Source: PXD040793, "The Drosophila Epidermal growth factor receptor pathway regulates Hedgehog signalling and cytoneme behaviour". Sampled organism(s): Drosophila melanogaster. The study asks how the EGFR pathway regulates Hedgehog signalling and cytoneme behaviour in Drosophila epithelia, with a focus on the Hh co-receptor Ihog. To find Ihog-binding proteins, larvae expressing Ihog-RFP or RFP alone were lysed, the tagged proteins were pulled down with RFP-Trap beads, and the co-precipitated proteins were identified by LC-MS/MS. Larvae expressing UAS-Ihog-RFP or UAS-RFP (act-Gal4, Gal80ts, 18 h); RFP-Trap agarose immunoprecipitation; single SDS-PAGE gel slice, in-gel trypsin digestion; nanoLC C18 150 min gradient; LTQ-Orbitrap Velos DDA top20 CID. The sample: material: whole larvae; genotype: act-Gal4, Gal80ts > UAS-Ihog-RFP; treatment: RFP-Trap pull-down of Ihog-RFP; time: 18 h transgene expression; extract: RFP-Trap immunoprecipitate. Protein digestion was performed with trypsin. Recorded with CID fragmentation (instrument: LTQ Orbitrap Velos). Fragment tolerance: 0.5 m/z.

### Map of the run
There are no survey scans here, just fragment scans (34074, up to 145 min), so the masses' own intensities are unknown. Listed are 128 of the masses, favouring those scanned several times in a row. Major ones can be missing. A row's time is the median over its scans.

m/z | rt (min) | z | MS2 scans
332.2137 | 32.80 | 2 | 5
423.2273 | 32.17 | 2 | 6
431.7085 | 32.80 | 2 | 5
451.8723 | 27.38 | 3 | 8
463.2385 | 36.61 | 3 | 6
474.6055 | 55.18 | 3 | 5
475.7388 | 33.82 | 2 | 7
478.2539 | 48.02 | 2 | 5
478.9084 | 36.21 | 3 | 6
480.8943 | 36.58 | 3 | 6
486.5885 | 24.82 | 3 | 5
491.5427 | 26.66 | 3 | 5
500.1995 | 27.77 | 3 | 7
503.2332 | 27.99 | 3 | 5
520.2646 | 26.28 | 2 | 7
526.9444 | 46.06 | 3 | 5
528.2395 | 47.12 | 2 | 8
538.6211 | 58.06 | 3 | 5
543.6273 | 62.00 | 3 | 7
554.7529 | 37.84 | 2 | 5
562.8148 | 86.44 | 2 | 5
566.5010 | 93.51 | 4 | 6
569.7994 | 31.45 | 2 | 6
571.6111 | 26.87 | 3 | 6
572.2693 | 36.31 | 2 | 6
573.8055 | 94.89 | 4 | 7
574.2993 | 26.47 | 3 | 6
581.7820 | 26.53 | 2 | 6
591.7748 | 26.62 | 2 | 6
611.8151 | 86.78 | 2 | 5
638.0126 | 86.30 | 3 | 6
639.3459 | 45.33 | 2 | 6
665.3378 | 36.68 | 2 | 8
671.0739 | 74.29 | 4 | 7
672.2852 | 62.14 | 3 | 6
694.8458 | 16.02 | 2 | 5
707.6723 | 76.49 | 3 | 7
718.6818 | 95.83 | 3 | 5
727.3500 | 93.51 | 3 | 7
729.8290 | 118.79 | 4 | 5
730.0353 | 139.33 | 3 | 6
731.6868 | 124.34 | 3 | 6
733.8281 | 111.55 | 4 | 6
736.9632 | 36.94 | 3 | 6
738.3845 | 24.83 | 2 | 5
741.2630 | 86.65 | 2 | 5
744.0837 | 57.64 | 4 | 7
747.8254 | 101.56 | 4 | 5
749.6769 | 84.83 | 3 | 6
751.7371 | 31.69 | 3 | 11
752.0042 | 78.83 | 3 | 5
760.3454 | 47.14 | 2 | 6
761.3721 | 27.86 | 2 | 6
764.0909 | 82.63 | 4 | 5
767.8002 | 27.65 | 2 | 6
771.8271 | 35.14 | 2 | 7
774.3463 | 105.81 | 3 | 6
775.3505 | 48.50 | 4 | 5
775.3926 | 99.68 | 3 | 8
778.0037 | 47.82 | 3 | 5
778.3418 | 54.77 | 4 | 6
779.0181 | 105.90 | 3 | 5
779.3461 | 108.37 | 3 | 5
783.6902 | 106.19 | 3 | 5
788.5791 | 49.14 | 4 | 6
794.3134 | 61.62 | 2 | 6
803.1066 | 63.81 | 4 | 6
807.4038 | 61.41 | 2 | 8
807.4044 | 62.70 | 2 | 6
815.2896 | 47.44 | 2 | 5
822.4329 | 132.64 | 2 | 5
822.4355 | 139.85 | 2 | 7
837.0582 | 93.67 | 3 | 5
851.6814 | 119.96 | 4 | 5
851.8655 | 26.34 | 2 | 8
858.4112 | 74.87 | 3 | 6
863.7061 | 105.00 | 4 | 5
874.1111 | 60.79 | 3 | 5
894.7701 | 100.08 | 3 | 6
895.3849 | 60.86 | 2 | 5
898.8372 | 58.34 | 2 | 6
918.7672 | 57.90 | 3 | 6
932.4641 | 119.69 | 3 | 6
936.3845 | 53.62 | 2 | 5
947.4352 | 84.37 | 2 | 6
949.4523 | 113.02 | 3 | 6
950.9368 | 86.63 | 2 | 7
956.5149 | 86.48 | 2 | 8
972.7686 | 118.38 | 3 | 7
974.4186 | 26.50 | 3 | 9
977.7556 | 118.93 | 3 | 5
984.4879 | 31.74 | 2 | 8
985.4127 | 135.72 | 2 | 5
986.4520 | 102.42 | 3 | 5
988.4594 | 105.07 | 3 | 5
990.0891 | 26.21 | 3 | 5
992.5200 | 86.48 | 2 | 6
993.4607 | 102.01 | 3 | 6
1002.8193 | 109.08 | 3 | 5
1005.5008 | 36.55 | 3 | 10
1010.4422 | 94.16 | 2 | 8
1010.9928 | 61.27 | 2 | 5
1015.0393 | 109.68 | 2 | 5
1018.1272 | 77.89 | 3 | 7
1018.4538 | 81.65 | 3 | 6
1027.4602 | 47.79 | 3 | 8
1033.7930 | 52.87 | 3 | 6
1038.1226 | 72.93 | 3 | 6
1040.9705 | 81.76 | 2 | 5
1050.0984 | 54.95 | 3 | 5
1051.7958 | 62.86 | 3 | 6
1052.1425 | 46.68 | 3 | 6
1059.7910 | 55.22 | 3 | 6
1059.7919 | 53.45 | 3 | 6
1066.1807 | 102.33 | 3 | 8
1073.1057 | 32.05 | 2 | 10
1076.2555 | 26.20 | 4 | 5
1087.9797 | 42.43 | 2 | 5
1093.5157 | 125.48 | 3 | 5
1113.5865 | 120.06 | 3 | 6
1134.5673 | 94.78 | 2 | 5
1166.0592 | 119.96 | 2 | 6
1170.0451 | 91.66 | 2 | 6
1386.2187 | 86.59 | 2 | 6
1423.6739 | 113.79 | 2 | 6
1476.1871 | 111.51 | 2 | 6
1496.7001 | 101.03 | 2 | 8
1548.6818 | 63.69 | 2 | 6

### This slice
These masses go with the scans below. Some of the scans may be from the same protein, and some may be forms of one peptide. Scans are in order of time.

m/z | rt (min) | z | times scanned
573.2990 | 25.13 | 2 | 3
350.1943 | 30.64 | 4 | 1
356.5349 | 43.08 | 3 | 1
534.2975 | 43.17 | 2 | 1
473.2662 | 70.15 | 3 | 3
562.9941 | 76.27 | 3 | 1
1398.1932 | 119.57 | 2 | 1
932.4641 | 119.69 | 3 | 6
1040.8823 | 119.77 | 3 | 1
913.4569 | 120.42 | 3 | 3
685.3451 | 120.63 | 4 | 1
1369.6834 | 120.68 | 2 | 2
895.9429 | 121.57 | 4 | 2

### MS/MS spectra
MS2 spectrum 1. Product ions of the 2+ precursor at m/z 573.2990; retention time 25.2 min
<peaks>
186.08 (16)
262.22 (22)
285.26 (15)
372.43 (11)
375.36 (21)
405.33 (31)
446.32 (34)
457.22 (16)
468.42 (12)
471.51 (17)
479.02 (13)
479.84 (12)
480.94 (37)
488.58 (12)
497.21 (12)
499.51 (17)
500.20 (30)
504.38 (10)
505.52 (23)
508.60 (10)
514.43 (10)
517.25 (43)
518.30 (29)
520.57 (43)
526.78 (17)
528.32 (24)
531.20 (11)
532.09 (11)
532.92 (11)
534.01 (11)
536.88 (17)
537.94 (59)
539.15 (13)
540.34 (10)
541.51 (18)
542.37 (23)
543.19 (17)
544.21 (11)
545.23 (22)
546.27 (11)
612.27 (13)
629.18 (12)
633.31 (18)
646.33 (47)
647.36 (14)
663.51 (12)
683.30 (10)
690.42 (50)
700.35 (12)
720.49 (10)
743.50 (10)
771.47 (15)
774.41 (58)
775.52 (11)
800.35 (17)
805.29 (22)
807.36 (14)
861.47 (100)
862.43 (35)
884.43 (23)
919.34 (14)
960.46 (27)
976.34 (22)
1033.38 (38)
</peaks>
Peak annotations: 262.22 (y2 +SR) | 375.36 (y3 +I) | 446.32 (y4 +A) | 517.25 (y5 +A) | 646.33 (y6 +E) | 774.41 (y7 +Q) | 861.47 (y8 +S) | 960.46 (y9 +V) | 480.94 (y9^2) | 537.94 (y10^2 +N) | 186.08 (b2 +AN) | 285.26 (b3 +V) | 500.20 (b5 +SQ) | 700.35 (b7 +EA) | 771.47 (b8 +A) | 884.43 (b9 +I) | 612.27 (b6-NH3) | 683.30 (b7-NH3) | 647.36 (y6 M+1) | 775.52 (y7 M+1) | 862.43 (y8 M+1)
Candidate: ANVSQEAAISR (confident)
Source protein: Interference hedgehog (ihog, Q9VM64)

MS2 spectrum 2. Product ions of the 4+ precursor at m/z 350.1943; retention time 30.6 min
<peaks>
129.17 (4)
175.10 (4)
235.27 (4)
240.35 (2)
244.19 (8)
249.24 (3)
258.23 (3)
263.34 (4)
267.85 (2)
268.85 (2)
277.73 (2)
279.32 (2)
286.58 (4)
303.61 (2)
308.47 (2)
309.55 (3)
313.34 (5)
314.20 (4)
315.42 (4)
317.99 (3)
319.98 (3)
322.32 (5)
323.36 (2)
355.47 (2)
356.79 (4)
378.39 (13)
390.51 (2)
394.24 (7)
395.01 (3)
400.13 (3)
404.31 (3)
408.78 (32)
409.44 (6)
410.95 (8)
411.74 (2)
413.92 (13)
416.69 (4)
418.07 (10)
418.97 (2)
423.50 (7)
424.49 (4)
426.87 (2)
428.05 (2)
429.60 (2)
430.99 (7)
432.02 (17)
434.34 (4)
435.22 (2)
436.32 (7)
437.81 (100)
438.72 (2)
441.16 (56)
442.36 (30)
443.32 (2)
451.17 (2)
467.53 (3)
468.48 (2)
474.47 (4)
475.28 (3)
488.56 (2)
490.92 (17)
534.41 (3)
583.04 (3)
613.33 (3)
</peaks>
Peak annotations: 378.39 (y6^2) | 413.92 (y7^2 +A) | 490.92 (y9^2 +PG) | 408.78 (y11^3 +RS) | 437.81 (y12^3 +S) | 175.10 (b2 +SS) | 418.07 (b4 or b12^3) | 432.02 (y12-H2O^3 or y12-NH3^3)
Candidate: SSRSPGAGFKYLK (confident)
Source protein: Interference hedgehog (ihog, Q9VM64)

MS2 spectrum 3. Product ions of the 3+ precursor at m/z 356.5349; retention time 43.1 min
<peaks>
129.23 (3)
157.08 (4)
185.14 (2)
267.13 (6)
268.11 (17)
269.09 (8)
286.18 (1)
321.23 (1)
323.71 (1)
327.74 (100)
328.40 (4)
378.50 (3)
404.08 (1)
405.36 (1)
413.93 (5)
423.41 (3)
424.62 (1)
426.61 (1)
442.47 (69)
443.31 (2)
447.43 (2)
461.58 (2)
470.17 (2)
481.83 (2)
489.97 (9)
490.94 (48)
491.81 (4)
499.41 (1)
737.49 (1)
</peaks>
Relative to scan 2, the neutral mass is about 330.17 Da lighter. The peaks in common include that scan's y6^2, y7^2 and y9^2. Moved by the same mass, divided by the ion's charge: that scan's y12^3 to 327.74 (y9^3 here).
Peak annotations: 423.41 (y3 +YLK) | 378.50 (y6^2 +GFK) | 413.93 (y7^2 +A) | 442.47 (y8^2 +G) | 490.94 (y9^2 +P) | 327.74 (y9^3) | 129.23 (y1-H2O) | 481.83 (y9-H2O^2)
Candidate: SPGAGFKYLK (confident)
Source protein: Interference hedgehog (ihog, Q9VM64)

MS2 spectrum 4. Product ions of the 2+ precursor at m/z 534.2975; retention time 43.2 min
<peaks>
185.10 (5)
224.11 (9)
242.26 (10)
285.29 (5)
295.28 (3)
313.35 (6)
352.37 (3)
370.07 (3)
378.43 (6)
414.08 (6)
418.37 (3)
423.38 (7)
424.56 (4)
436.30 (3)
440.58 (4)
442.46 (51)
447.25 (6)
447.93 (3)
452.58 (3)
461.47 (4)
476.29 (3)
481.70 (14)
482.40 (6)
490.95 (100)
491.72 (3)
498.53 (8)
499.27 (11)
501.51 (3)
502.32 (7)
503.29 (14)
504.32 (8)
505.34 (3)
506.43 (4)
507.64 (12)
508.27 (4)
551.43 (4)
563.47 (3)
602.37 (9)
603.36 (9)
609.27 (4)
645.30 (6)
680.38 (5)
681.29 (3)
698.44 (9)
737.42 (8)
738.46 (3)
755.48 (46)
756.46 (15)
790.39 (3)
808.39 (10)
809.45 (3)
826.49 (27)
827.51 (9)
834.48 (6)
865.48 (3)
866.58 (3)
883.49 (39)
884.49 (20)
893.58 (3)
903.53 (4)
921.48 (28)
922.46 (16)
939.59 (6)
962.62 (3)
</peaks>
Same neutral mass as scan 3, at another charge and at about the same time. Shared peaks include scan 3's y3, y8^2 and y9^2.
Peak annotations: 423.38 (y3 +YLK) | 551.43 (y4 +K) | 698.44 (y5 +F) | 755.48 (y6 +G) | 826.49 (y7 +A) | 883.49 (y8 +G) | 442.46 (y8^2) | 490.95 (y9^2 +P) | 185.10 (b2 +SP) | 645.30 (b7) | 808.39 (b8 +Y) | 921.48 (b9 +L) | 680.38 (y5-H2O) | 737.42 (y6-H2O) | 865.48 (y8-H2O) | 224.11 (b3-H2O) | 295.28 (b4-H2O) | 499.27 (b6-H2O) | 790.39 (b8-H2O) | 903.53 (b9-H2O) | 242.26 (b3 or y2-H2O) | 681.29 (y5-H2O M+1) | 756.46 (y6 M+1) | 827.51 (y7 M+1) | 884.49 (y8 M+1) | 922.46 (b9 M+1)
Candidate: SPGAGFKYLK (confident)
Source protein: Interference hedgehog (ihog, Q9VM64)

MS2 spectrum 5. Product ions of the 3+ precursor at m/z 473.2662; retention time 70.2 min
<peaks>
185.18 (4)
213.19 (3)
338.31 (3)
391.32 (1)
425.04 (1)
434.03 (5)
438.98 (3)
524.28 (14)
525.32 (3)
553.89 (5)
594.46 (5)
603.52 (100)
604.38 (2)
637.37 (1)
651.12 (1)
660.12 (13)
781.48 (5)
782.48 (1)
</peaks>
Peak annotations: 338.31 (y2 +YR) | 524.28 (y4 +GE) | 637.37 (y5 +L) | 553.89 (y9^2) | 603.52 (y10^2 +V) | 660.12 (y11^2 +L) | 213.19 (b2 +VL) | 781.48 (b7) | 594.46 (y10-H2O^2) | 438.98 (b8-H2O^2) | 185.18 (a2) | 525.32 (y4 M+1) | 782.48 (b7 M+1)
Candidate: VLVRPDTLGEYR (confident)
Source protein: Interference hedgehog (ihog, Q9VM64)

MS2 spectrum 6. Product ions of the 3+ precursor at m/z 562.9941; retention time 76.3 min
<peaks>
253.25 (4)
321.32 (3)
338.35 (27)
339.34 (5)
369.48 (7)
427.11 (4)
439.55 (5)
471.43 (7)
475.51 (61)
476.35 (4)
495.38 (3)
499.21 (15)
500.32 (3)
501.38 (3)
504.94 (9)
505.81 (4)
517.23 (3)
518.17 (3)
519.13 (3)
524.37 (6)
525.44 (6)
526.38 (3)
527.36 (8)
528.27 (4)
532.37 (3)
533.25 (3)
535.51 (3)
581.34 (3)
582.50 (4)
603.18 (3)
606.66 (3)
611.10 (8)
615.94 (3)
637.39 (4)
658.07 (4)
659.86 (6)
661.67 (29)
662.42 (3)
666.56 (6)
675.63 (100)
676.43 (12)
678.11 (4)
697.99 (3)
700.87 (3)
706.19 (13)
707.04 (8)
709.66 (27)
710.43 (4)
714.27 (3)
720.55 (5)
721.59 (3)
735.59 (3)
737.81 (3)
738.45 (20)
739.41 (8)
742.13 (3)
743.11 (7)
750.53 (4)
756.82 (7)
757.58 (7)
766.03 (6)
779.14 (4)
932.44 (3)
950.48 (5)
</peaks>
Relative to scan 5, this peptide measures about 269.18 Da heavier. The peaks in common include scan 5's y2, y4 and y5.
Peak annotations: 338.35 (y2 +YR) | 524.37 (y4 +GE) | 637.39 (y5 +L) | 738.45 (y6 +T) | 950.48 (y8 +PD) | 475.51 (b8^2) | 675.63 (b12^2) | 709.66 (y12^2 or a6) | 739.41 (y6 M+1)
Candidate: LRVLVRPDTLGEYR (confident)
Source protein: Interference hedgehog (ihog, Q9VM64)

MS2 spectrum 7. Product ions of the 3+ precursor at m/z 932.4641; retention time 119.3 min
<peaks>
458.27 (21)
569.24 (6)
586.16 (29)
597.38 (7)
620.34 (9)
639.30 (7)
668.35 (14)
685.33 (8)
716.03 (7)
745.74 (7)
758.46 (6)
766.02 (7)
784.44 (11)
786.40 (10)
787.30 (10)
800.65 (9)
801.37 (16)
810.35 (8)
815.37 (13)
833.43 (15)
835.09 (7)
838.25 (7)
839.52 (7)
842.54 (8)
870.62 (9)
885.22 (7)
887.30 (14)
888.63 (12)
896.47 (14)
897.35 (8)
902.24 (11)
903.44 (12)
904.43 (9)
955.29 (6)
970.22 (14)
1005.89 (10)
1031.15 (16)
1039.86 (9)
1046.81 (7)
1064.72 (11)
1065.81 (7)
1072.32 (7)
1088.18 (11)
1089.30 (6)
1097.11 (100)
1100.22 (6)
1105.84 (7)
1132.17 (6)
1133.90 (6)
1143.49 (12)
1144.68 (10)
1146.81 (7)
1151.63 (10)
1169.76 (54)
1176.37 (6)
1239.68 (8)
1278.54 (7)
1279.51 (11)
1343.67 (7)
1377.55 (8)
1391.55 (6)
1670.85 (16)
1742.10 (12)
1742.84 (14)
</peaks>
Peak annotations: 458.27 (y3 +PE[Carbamidomethyl]R) | 586.16 (y4 +Q) | 786.40 (y6 +SL) | 887.30 (y7 +T) | 1176.37 (y9 +C[Carbamidomethyl]E) | 1064.72 (y18^2) | 1100.22 (y19^2 +A) | 597.38 (b6) | 668.35 (b7 +A) | 1278.54 (b13) | 1377.55 (b14 +V) | 745.74 (b15^2 +L) | 810.35 (b16^2 +E) | 1005.89 (b19^2 +C[Carbamidomethyl]ET) | 1169.76 (b22^2 +SLQ) | 801.37 (b16-H2O^2) | 1039.86 (b20-H2O^2)
Candidate: APESLVAPLGDEVVLEC[Carbamidomethyl]ETSLQPE[Carbamidomethyl]R (tentative)
Source protein: Interference hedgehog (ihog, Q9VM64), if the peptide is right

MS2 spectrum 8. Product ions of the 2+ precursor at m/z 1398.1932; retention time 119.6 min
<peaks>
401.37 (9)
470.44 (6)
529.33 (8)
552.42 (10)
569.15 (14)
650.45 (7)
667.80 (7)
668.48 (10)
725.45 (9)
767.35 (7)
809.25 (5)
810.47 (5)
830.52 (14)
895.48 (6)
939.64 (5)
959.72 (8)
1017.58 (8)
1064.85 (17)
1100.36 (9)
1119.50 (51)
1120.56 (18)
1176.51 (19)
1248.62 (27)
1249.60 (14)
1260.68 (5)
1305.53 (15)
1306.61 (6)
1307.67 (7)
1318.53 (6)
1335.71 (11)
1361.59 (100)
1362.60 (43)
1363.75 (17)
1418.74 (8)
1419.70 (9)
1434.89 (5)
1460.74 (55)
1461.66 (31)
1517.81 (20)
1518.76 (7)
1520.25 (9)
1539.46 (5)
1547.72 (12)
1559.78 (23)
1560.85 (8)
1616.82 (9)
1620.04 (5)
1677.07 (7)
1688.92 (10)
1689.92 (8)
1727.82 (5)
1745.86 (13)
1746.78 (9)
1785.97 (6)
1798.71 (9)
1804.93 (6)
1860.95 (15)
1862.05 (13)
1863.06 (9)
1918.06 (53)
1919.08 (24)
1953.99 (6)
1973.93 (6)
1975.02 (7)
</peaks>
Peak annotations: 401.37 (y3 +PER) | 529.33 (y4 +Q) | 830.52 (y7 +TSL) | 1119.50 (y9 +C[Carbamidomethyl]E) | 1248.62 (y10 +E) | 1361.59 (y11 +L) | 1460.74 (y12 +V) | 1559.78 (y13 +V) | 1745.86 (y14 +E[Carbamidomethyl]) | 1860.95 (y15 +D) | 1918.06 (y16 +G) | 959.72 (y16^2) | 1064.85 (y18^2 +PL) | 1100.36 (y19^2 +A) | 668.48 (b7) | 1335.71 (b13) | 1434.89 (b14 +V) | 1547.72 (b15 +L) | 1677.07 (b16 +E) | 1727.82 (y14-H2O) | 650.45 (b7-H2O) | 470.44 (a5) | 1307.67 (a13) | 1120.56 (y9 M+1) | 1249.60 (y10 M+1) | 1362.60 (y11 M+1) | 1461.66 (y12 M+1) | 1560.85 (y13 M+1) | 1746.78 (y14 M+1) | 1862.05 (y15 M+1) | 1919.08 (y16 M+1)
Candidate: APESLVAPLGDE[Carbamidomethyl]VVLEC[Carbamidomethyl]ETSLQPER (tentative); APESLVAPLGD[Carbamidomethyl]EVVLEC[Carbamidomethyl]ETSLQPER (doubtful)
Source protein: Interference hedgehog (ihog, Q9VM64), if the peptide is right

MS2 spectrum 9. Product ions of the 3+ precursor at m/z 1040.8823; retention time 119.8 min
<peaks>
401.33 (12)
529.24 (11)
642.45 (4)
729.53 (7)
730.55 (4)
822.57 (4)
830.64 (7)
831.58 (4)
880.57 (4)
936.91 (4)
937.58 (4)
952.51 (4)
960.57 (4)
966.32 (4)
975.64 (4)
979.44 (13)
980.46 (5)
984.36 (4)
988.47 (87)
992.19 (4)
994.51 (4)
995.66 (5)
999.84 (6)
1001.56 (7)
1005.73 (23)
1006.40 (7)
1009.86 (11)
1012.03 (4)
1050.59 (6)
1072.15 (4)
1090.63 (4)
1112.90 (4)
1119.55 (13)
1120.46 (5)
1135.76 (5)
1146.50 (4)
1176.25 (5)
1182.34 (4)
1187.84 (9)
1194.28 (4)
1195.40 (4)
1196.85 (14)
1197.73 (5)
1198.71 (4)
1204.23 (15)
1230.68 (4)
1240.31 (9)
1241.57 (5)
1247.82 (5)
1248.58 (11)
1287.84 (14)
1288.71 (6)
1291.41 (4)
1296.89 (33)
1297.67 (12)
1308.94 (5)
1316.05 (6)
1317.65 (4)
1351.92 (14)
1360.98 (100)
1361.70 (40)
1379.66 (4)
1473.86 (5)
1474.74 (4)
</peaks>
Peak annotations: 401.33 (y3 +PER) | 529.24 (y4 +Q) | 642.45 (y5 +L) | 729.53 (y6 +S) | 830.64 (y7 +T) | 1119.55 (y9 +C[Carbamidomethyl]E) | 1248.58 (y10 +E) | 1361.70 (y11 +L) | 979.44 (b9) | 1050.59 (b10 +A) | 1001.56 (b19^2) | 1196.85 (b22^2 +C[Carbamidomethyl]ET) | 1240.31 (b23^2 +S) | 1296.89 (b24^2 +L) | 1360.98 (b25^2 +Q) | 1473.86 (b27^2 +PE) | 1187.84 (b22-H2O^2) | 1287.84 (b24-H2O^2) | 1351.92 (b25-H2O^2) | 730.55 (y6 M+1) | 831.58 (y7 M+1) | 980.46 (b9 M+1) | 1120.46 (y9 M+1)
Candidate: ILRAPESLVAPLGDEVVLEC[Carbamidomethyl]ETSLQPER (confident)
Source protein: Interference hedgehog (ihog, Q9VM64)

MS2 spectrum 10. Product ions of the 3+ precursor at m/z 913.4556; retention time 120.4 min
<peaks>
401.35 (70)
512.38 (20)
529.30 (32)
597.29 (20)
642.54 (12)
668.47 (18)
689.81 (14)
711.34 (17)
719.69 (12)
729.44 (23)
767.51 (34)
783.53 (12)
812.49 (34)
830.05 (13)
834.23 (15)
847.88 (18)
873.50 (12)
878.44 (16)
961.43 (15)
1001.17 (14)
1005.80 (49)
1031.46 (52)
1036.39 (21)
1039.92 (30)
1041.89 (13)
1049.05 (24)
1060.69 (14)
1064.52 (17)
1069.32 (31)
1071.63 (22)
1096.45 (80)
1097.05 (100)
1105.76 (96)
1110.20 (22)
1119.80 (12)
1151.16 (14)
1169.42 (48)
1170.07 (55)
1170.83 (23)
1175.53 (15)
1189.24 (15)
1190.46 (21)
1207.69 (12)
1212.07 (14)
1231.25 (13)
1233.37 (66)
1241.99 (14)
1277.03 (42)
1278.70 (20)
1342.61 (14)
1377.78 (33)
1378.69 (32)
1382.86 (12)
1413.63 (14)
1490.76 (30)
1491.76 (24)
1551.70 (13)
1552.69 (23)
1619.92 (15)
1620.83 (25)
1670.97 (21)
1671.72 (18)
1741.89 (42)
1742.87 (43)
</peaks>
Relative to scan 9, the neutral mass is about 382.28 Da lighter. Recurring here: that scan's y3, y4, y5 and y6. Moved by the same mass, divided by the ion's charge: that scan's b9 to 597.29 (b6 here), b10 to 668.47 (b7 here), b22^2 to 1005.80 (b19^2 here), b23^2 to 1049.05 (b20^2 here), b24^2 to 1105.76 (b21^2 here).
Peak annotations: 401.35 (y3 +PER) | 529.30 (y4 +Q) | 642.54 (y5 +L) | 729.44 (y6 +S) | 1036.39 (y18^2) | 1071.63 (y19^2 +A) | 597.29 (b6) | 668.47 (b7 +A) | 878.44 (b9 +PL) | 1278.70 (b13) | 1377.78 (b14 +V) | 689.81 (b14^2) | 1490.76 (b15 +L) | 1619.92 (b16 +E) | 1005.80 (b19^2 +C[Carbamidomethyl]ET) | 1049.05 (b20^2 +S) | 1105.76 (b21^2 +L) | 1170.07 (b22^2 +Q) | 512.38 (y4-NH3) | 711.34 (y6-H2O) | 1378.69 (b14 M+1) | 1491.76 (b15 M+1)
Candidate: APESLVAPLGDEVVLEC[Carbamidomethyl]ETSLQPER (confident)
Source protein: Interference hedgehog (ihog, Q9VM64)

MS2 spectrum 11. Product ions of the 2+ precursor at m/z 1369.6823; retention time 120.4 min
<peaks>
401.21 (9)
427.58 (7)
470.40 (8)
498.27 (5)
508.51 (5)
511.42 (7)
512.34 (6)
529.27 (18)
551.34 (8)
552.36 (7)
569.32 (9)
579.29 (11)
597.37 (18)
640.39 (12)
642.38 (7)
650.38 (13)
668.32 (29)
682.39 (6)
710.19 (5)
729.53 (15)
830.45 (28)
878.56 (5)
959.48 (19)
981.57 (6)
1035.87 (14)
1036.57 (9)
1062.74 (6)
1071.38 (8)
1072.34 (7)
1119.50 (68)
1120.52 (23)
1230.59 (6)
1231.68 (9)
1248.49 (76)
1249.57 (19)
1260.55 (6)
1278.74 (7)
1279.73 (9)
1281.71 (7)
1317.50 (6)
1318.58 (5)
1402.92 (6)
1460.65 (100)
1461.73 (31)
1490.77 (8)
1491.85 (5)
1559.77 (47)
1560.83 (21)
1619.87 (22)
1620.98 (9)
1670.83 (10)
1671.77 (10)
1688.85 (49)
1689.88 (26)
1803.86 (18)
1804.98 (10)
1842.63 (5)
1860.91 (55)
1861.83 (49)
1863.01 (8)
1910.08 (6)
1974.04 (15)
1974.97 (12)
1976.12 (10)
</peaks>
Same neutral mass as scan 10, in a different charge state and at about the same time. Shared peaks include scan 10's b9, b13, b15, b16, y3, y4, y5 and y6.
Peak annotations: 401.21 (y3 +PER) | 529.27 (y4 +Q) | 642.38 (y5 +L) | 729.53 (y6 +S) | 830.45 (y7 +T) | 959.48 (y8 +E) | 1119.50 (y9 +C[Carbamidomethyl]) | 1248.49 (y10 +E) | 1460.65 (y12 +VL) | 1559.77 (y13 +V) | 1688.85 (y14 +E) | 1803.86 (y15 +D) | 1860.91 (y16 +G) | 1974.04 (y17 +L) | 1035.87 (y18^2 +P) | 498.27 (b5) | 597.37 (b6 +V) | 668.32 (b7 +A) | 878.56 (b9 +PL) | 1278.74 (b13) | 1490.77 (b15 +VL) | 1619.87 (b16 +E) | 511.42 (y4-H2O) | 1230.59 (y10-H2O) | 1670.83 (y14-H2O) | 1062.74 (y19-H2O^2) | 579.29 (b6-H2O) | 650.38 (b7-H2O) | 1260.55 (b13-H2O) | 470.40 (a5) | 569.32 (a6) | 640.39 (a7) | 1120.52 (y9 M+1) | 1249.57 (y10 M+1) | 1461.73 (y12 M+1) | 1491.85 (b15 M+1) | 1560.83 (y13 M+1) | 1620.98 (b16 M+1) | 1689.88 (y14 M+1) | 1804.98 (y15 M+1) | 1861.83 (y16 M+1) | 1974.97 (y17 M+1)
Candidate: APESLVAPLGDEVVLEC[Carbamidomethyl]ETSLQPER (confident)
Source protein: Interference hedgehog (ihog, Q9VM64)

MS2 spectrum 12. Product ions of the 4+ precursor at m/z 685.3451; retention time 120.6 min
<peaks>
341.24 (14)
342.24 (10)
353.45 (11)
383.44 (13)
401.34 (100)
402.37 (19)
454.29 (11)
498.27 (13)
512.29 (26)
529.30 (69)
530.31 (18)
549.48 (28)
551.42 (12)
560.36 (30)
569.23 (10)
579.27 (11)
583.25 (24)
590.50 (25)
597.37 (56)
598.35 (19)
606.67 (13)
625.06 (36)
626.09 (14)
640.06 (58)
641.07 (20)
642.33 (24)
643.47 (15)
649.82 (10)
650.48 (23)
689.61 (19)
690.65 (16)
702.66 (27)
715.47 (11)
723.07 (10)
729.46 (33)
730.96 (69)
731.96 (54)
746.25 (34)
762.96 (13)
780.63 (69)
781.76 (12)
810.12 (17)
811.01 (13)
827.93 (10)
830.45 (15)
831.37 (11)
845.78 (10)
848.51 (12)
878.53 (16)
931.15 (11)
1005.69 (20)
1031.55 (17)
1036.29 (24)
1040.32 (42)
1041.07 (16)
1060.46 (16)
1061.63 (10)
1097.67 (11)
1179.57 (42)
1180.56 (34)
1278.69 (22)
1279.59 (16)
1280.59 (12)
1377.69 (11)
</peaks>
Same neutral mass as scan 11, in a different charge state and at about the same time. The peaks in common include scan 11's b9, b13, y3, y4, y5, y6, y7 and y18^2.
Peak annotations: 401.34 (y3 +PER) | 529.30 (y4 +Q) | 642.33 (y5 +L) | 729.46 (y6 +S) | 830.45 (y7 +T) | 560.36 (y9^2 +C[Carbamidomethyl]E) | 625.06 (y10^2 +E) | 730.96 (y12^2 +VL) | 780.63 (y13^2 +V) | 931.15 (y16^2 +GDE) | 1036.29 (y18^2 +PL) | 498.27 (b5) | 597.37 (b6 +V) | 878.53 (b9 +APL) | 1179.57 (b12 +GDE) | 590.50 (b12^2) | 1278.69 (b13 +V) | 640.06 (b13^2) | 1377.69 (b14 +V) | 689.61 (b14^2) | 746.25 (b15^2 +L) | 1005.69 (b19^2) | 512.29 (y4-NH3) | 579.27 (b6-H2O) | 650.48 (b7-H2O) | 1040.32 (b20-H2O^2) | 402.37 (y3 M+1) | 530.31 (y4 M+1) | 598.35 (b6 M+1) | 1180.56 (b12 M+1) | 1279.59 (b13 M+1)
Candidate: APESLVAPLGDEVVLEC[Carbamidomethyl]ETSLQPER (confident)
Source protein: Interference hedgehog (ihog, Q9VM64)

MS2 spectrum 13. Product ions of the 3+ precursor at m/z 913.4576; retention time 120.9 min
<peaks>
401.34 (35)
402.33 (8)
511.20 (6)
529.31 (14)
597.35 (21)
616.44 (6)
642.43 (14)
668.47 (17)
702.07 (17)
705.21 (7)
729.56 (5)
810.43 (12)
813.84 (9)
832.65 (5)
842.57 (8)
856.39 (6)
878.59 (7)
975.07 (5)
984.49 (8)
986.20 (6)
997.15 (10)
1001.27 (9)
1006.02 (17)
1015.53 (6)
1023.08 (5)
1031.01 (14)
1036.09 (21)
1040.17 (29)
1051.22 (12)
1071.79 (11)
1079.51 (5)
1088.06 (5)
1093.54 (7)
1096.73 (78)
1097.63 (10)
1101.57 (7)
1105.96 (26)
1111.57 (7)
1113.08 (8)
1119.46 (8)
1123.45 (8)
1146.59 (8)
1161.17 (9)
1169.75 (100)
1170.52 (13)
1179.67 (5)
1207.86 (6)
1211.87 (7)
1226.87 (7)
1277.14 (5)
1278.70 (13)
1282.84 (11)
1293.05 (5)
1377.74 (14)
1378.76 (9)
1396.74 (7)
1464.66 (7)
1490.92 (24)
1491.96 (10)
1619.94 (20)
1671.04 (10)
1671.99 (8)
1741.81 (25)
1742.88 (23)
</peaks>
The same neutral mass as scan 12, at another charge and at about the same time. Shared peaks include that scan's b12, b13, b14, y3, y4, y5, y6 and y18^2.
Peak annotations: 401.34 (y3 +PER) | 529.31 (y4 +Q) | 642.43 (y5 +L) | 729.56 (y6 +S) | 1119.46 (y9 +C[Carbamidomethyl]ET) | 1036.09 (y18^2) | 1071.79 (y19^2 +A) | 597.35 (b6) | 668.47 (b7 +A) | 878.59 (b9 +PL) | 1179.67 (b12 +GDE) | 1278.70 (b13 +V) | 1377.74 (b14 +V) | 1490.92 (b15 +L) | 1619.94 (b16 +E) | 810.43 (b16^2) | 1105.96 (b21^2) | 1169.75 (b22^2 +Q) | 1282.84 (b24^2 +PE) | 1101.57 (y9-H2O) | 1040.17 (b20-H2O^2) | 1096.73 (b21-H2O^2) | 402.33 (y3 M+1) | 1378.76 (b14 M+1) | 1491.96 (b15 M+1)
Candidate: APESLVAPLGDEVVLEC[Carbamidomethyl]ETSLQPER (confident)
Source protein: Interference hedgehog (ihog, Q9VM64)

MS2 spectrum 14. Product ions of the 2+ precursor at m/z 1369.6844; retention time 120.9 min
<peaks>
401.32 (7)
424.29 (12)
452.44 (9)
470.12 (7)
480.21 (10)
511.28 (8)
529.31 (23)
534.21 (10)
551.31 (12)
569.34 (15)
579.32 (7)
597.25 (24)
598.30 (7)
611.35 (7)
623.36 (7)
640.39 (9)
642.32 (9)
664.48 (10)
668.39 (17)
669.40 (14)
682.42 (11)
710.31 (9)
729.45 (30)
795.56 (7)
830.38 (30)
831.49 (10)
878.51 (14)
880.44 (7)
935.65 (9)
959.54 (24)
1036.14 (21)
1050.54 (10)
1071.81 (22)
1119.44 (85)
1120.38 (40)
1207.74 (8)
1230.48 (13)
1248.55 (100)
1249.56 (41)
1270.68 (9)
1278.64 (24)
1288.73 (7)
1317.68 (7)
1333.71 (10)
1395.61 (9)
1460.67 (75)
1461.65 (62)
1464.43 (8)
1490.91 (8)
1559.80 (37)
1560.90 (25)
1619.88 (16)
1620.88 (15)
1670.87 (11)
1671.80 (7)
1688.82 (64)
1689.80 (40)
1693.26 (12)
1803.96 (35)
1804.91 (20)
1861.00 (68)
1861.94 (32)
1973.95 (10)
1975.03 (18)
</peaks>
The same neutral mass as scan 12, at another charge and at about the same time. Recurring here: that scan's b9, b13, y3, y4, y5, y6, y7 and y18^2.
Peak annotations: 401.32 (y3 +PER) | 529.31 (y4 +Q) | 642.32 (y5 +L) | 729.45 (y6 +S) | 830.38 (y7 +T) | 959.54 (y8 +E) | 1119.44 (y9 +C[Carbamidomethyl]) | 1248.55 (y10 +E) | 1460.67 (y12 +VL) | 1559.80 (y13 +V) | 1688.82 (y14 +E) | 1803.96 (y15 +D) | 1861.00 (y16 +G) | 1973.95 (y17 +L) | 1036.14 (y18^2 +P) | 1071.81 (y19^2 +A) | 597.25 (b6) | 668.39 (b7 +A) | 878.51 (b9 +PL) | 935.65 (b10 +G) | 1050.54 (b11 +D) | 1278.64 (b13 +EV) | 1490.91 (b15 +VL) | 1619.88 (b16 +E) | 511.28 (y4-H2O) | 1230.48 (y10-H2O) | 1670.87 (y14-H2O) | 480.21 (b5-H2O) | 579.32 (b6-H2O) | 569.34 (a6) | 640.39 (a7) | 598.30 (b6 M+1) | 831.49 (y7 M+1) | 1120.38 (y9 M+1) | 1249.56 (y10 M+1) | 1461.65 (y12 M+1) | 1560.90 (y13 M+1) | 1620.88 (b16 M+1) | 1689.80 (y14 M+1) | 1804.91 (y15 M+1) | 1861.94 (y16 M+1)
Candidate: APESLVAPLGDEVVLEC[Carbamidomethyl]ETSLQPER (confident)
Source protein: Interference hedgehog (ihog, Q9VM64)

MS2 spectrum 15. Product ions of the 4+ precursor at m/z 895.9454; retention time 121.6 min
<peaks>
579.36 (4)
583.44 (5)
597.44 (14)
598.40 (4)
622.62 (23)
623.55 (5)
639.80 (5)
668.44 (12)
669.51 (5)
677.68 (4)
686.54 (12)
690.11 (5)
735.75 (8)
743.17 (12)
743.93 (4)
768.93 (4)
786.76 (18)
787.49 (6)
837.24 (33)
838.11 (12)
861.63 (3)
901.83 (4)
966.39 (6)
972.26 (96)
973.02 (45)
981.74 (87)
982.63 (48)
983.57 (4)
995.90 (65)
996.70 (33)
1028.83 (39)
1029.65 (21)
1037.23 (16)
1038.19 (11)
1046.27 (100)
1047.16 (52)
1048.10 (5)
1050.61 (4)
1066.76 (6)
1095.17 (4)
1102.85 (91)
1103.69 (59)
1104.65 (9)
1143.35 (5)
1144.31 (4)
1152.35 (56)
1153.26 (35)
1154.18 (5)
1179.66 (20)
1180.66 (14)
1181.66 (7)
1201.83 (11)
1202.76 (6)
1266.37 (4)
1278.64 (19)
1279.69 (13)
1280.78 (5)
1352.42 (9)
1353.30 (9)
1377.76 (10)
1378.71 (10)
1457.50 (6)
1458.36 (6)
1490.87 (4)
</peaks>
Compared with scan 14, this peptide measures about 842.40 Da heavier. The peaks in common include scan 14's b6, b7, b11, b13 and b15. Shifted by that mass, divided by the ion's charge: that scan's y18^2 to 1457.50 (y24^2 here).
Peak annotations: 622.62 (y9^2) | 686.54 (y10^2 +Q) | 743.17 (y11^2 +L) | 786.76 (y12^2 +S) | 837.24 (y13^2 +T) | 981.74 (y15^2 +C[Carbamidomethyl]E) | 1046.27 (y16^2 +E) | 1102.85 (y17^2 +L) | 1152.35 (y18^2 +V) | 1201.83 (y19^2 +V) | 1266.37 (y20^2 +E) | 1352.42 (y22^2 +GD) | 1457.50 (y24^2 +PL) | 972.26 (y24^3) | 995.90 (y25^3 +A) | 1028.83 (y26^3 +V) | 597.44 (b6) | 668.44 (b7 +A) | 1050.61 (b11) | 1179.66 (b12 +E) | 1278.64 (b13 +V) | 1377.76 (b14 +V) | 1490.87 (b15 +L) | 1037.23 (y16-H2O^2) | 579.36 (b6-H2O) | 598.40 (b6 M+1) | 669.51 (b7 M+1) | 1180.66 (b12 M+1) | 1279.69 (b13 M+1) | 1378.71 (b14 M+1)
Candidate: APESLVAPLGDEVVLEC[Carbamidomethyl]ETSLQPERFEWSHR (confident)
Source protein: Interference hedgehog (ihog, Q9VM64)

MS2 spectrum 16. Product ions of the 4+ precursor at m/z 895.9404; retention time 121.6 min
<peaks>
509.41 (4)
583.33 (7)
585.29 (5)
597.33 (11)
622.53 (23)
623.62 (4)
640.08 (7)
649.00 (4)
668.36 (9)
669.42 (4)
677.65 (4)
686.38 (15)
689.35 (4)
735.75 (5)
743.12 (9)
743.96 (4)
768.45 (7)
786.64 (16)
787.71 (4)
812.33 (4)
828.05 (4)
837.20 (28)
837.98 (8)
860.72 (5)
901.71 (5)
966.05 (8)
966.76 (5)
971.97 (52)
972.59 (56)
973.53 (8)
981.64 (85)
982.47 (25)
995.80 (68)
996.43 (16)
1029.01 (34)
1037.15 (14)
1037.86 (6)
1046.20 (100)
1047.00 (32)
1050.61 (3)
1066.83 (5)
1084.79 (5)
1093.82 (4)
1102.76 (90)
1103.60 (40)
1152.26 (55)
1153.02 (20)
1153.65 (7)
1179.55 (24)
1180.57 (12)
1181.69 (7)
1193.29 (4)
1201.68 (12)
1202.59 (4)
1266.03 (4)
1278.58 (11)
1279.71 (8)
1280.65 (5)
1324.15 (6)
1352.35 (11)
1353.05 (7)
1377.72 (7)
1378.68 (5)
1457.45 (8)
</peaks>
Same precursor as scan 15 and at about the same time. Shared peaks include that scan's y17^2, y18^2, y19^2, y20^2, y22^2, y24^2, y24^3 and y25^3.
Peak annotations: 585.29 (y4) | 509.41 (y7^2 +RFE) | 622.53 (y9^2 +PE) | 686.38 (y10^2 +Q) | 743.12 (y11^2 +L) | 786.64 (y12^2 +S) | 837.20 (y13^2 +T) | 981.64 (y15^2 +C[Carbamidomethyl]E) | 1046.20 (y16^2 +E) | 1102.76 (y17^2 +L) | 1152.26 (y18^2 +V) | 1201.68 (y19^2 +V) | 1266.03 (y20^2 +E) | 1352.35 (y22^2 +GD) | 1457.45 (y24^2 +PL) | 971.97 (y24^3) | 995.80 (y25^3 +A) | 597.33 (b6) | 668.36 (b7 +A) | 1050.61 (b11) | 1179.55 (b12 +E) | 1278.58 (b13 +V) | 1377.72 (b14 +V) | 972.59 (y15-H2O^2) | 1037.15 (y16-H2O^2) | 996.43 (b19-H2O^2) | 669.42 (b7 M+1) | 1180.57 (b12 M+1) | 1279.71 (b13 M+1) | 1378.68 (b14 M+1)
Candidate: APESLVAPLGDEVVLEC[Carbamidomethyl]ETSLQPERFEWSHR (confident)
Source protein: Interference hedgehog (ihog, Q9VM64)

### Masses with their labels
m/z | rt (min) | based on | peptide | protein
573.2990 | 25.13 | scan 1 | ANVSQEAAISR | ihog
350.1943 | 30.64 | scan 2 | SSRSPGAGFKYLK | ihog
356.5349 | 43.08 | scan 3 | SPGAGFKYLK | ihog
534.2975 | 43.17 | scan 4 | SPGAGFKYLK | ihog
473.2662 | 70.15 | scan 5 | VLVRPDTLGEYR | ihog
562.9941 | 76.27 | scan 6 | LRVLVRPDTLGEYR | ihog
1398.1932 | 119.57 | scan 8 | APESLVAPLGDE[Carbamidomethyl]VVLEC[Carbamidomethyl]ETSLQPER (uncertain) | ihog, if the peptide is right
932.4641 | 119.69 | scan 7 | APESLVAPLGDEVVLEC[Carbamidomethyl]ETSLQPE[Carbamidomethyl]R (only a guess) | ihog, if the peptide is right
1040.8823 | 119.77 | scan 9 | ILRAPESLVAPLGDEVVLEC[Carbamidomethyl]ETSLQPER | ihog
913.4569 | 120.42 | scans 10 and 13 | APESLVAPLGDEVVLEC[Carbamidomethyl]ETSLQPER | ihog
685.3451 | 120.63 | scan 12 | APESLVAPLGDEVVLEC[Carbamidomethyl]ETSLQPER | ihog
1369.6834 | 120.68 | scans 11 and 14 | APESLVAPLGDEVVLEC[Carbamidomethyl]ETSLQPER | ihog
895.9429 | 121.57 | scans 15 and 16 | APESLVAPLGDEVVLEC[Carbamidomethyl]ETSLQPERFEWSHR | ihog

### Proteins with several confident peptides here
- Scans 1, 2, 3, 4, 5, 6, 9, 10, 11, 12, 13, 14, 15 and 16: 8 peptides of Interference hedgehog (ihog, Q9VM64). These scans cover residues 55-101 and 107-131 of its 886 residues. Scans 7 and 8 may belong here too.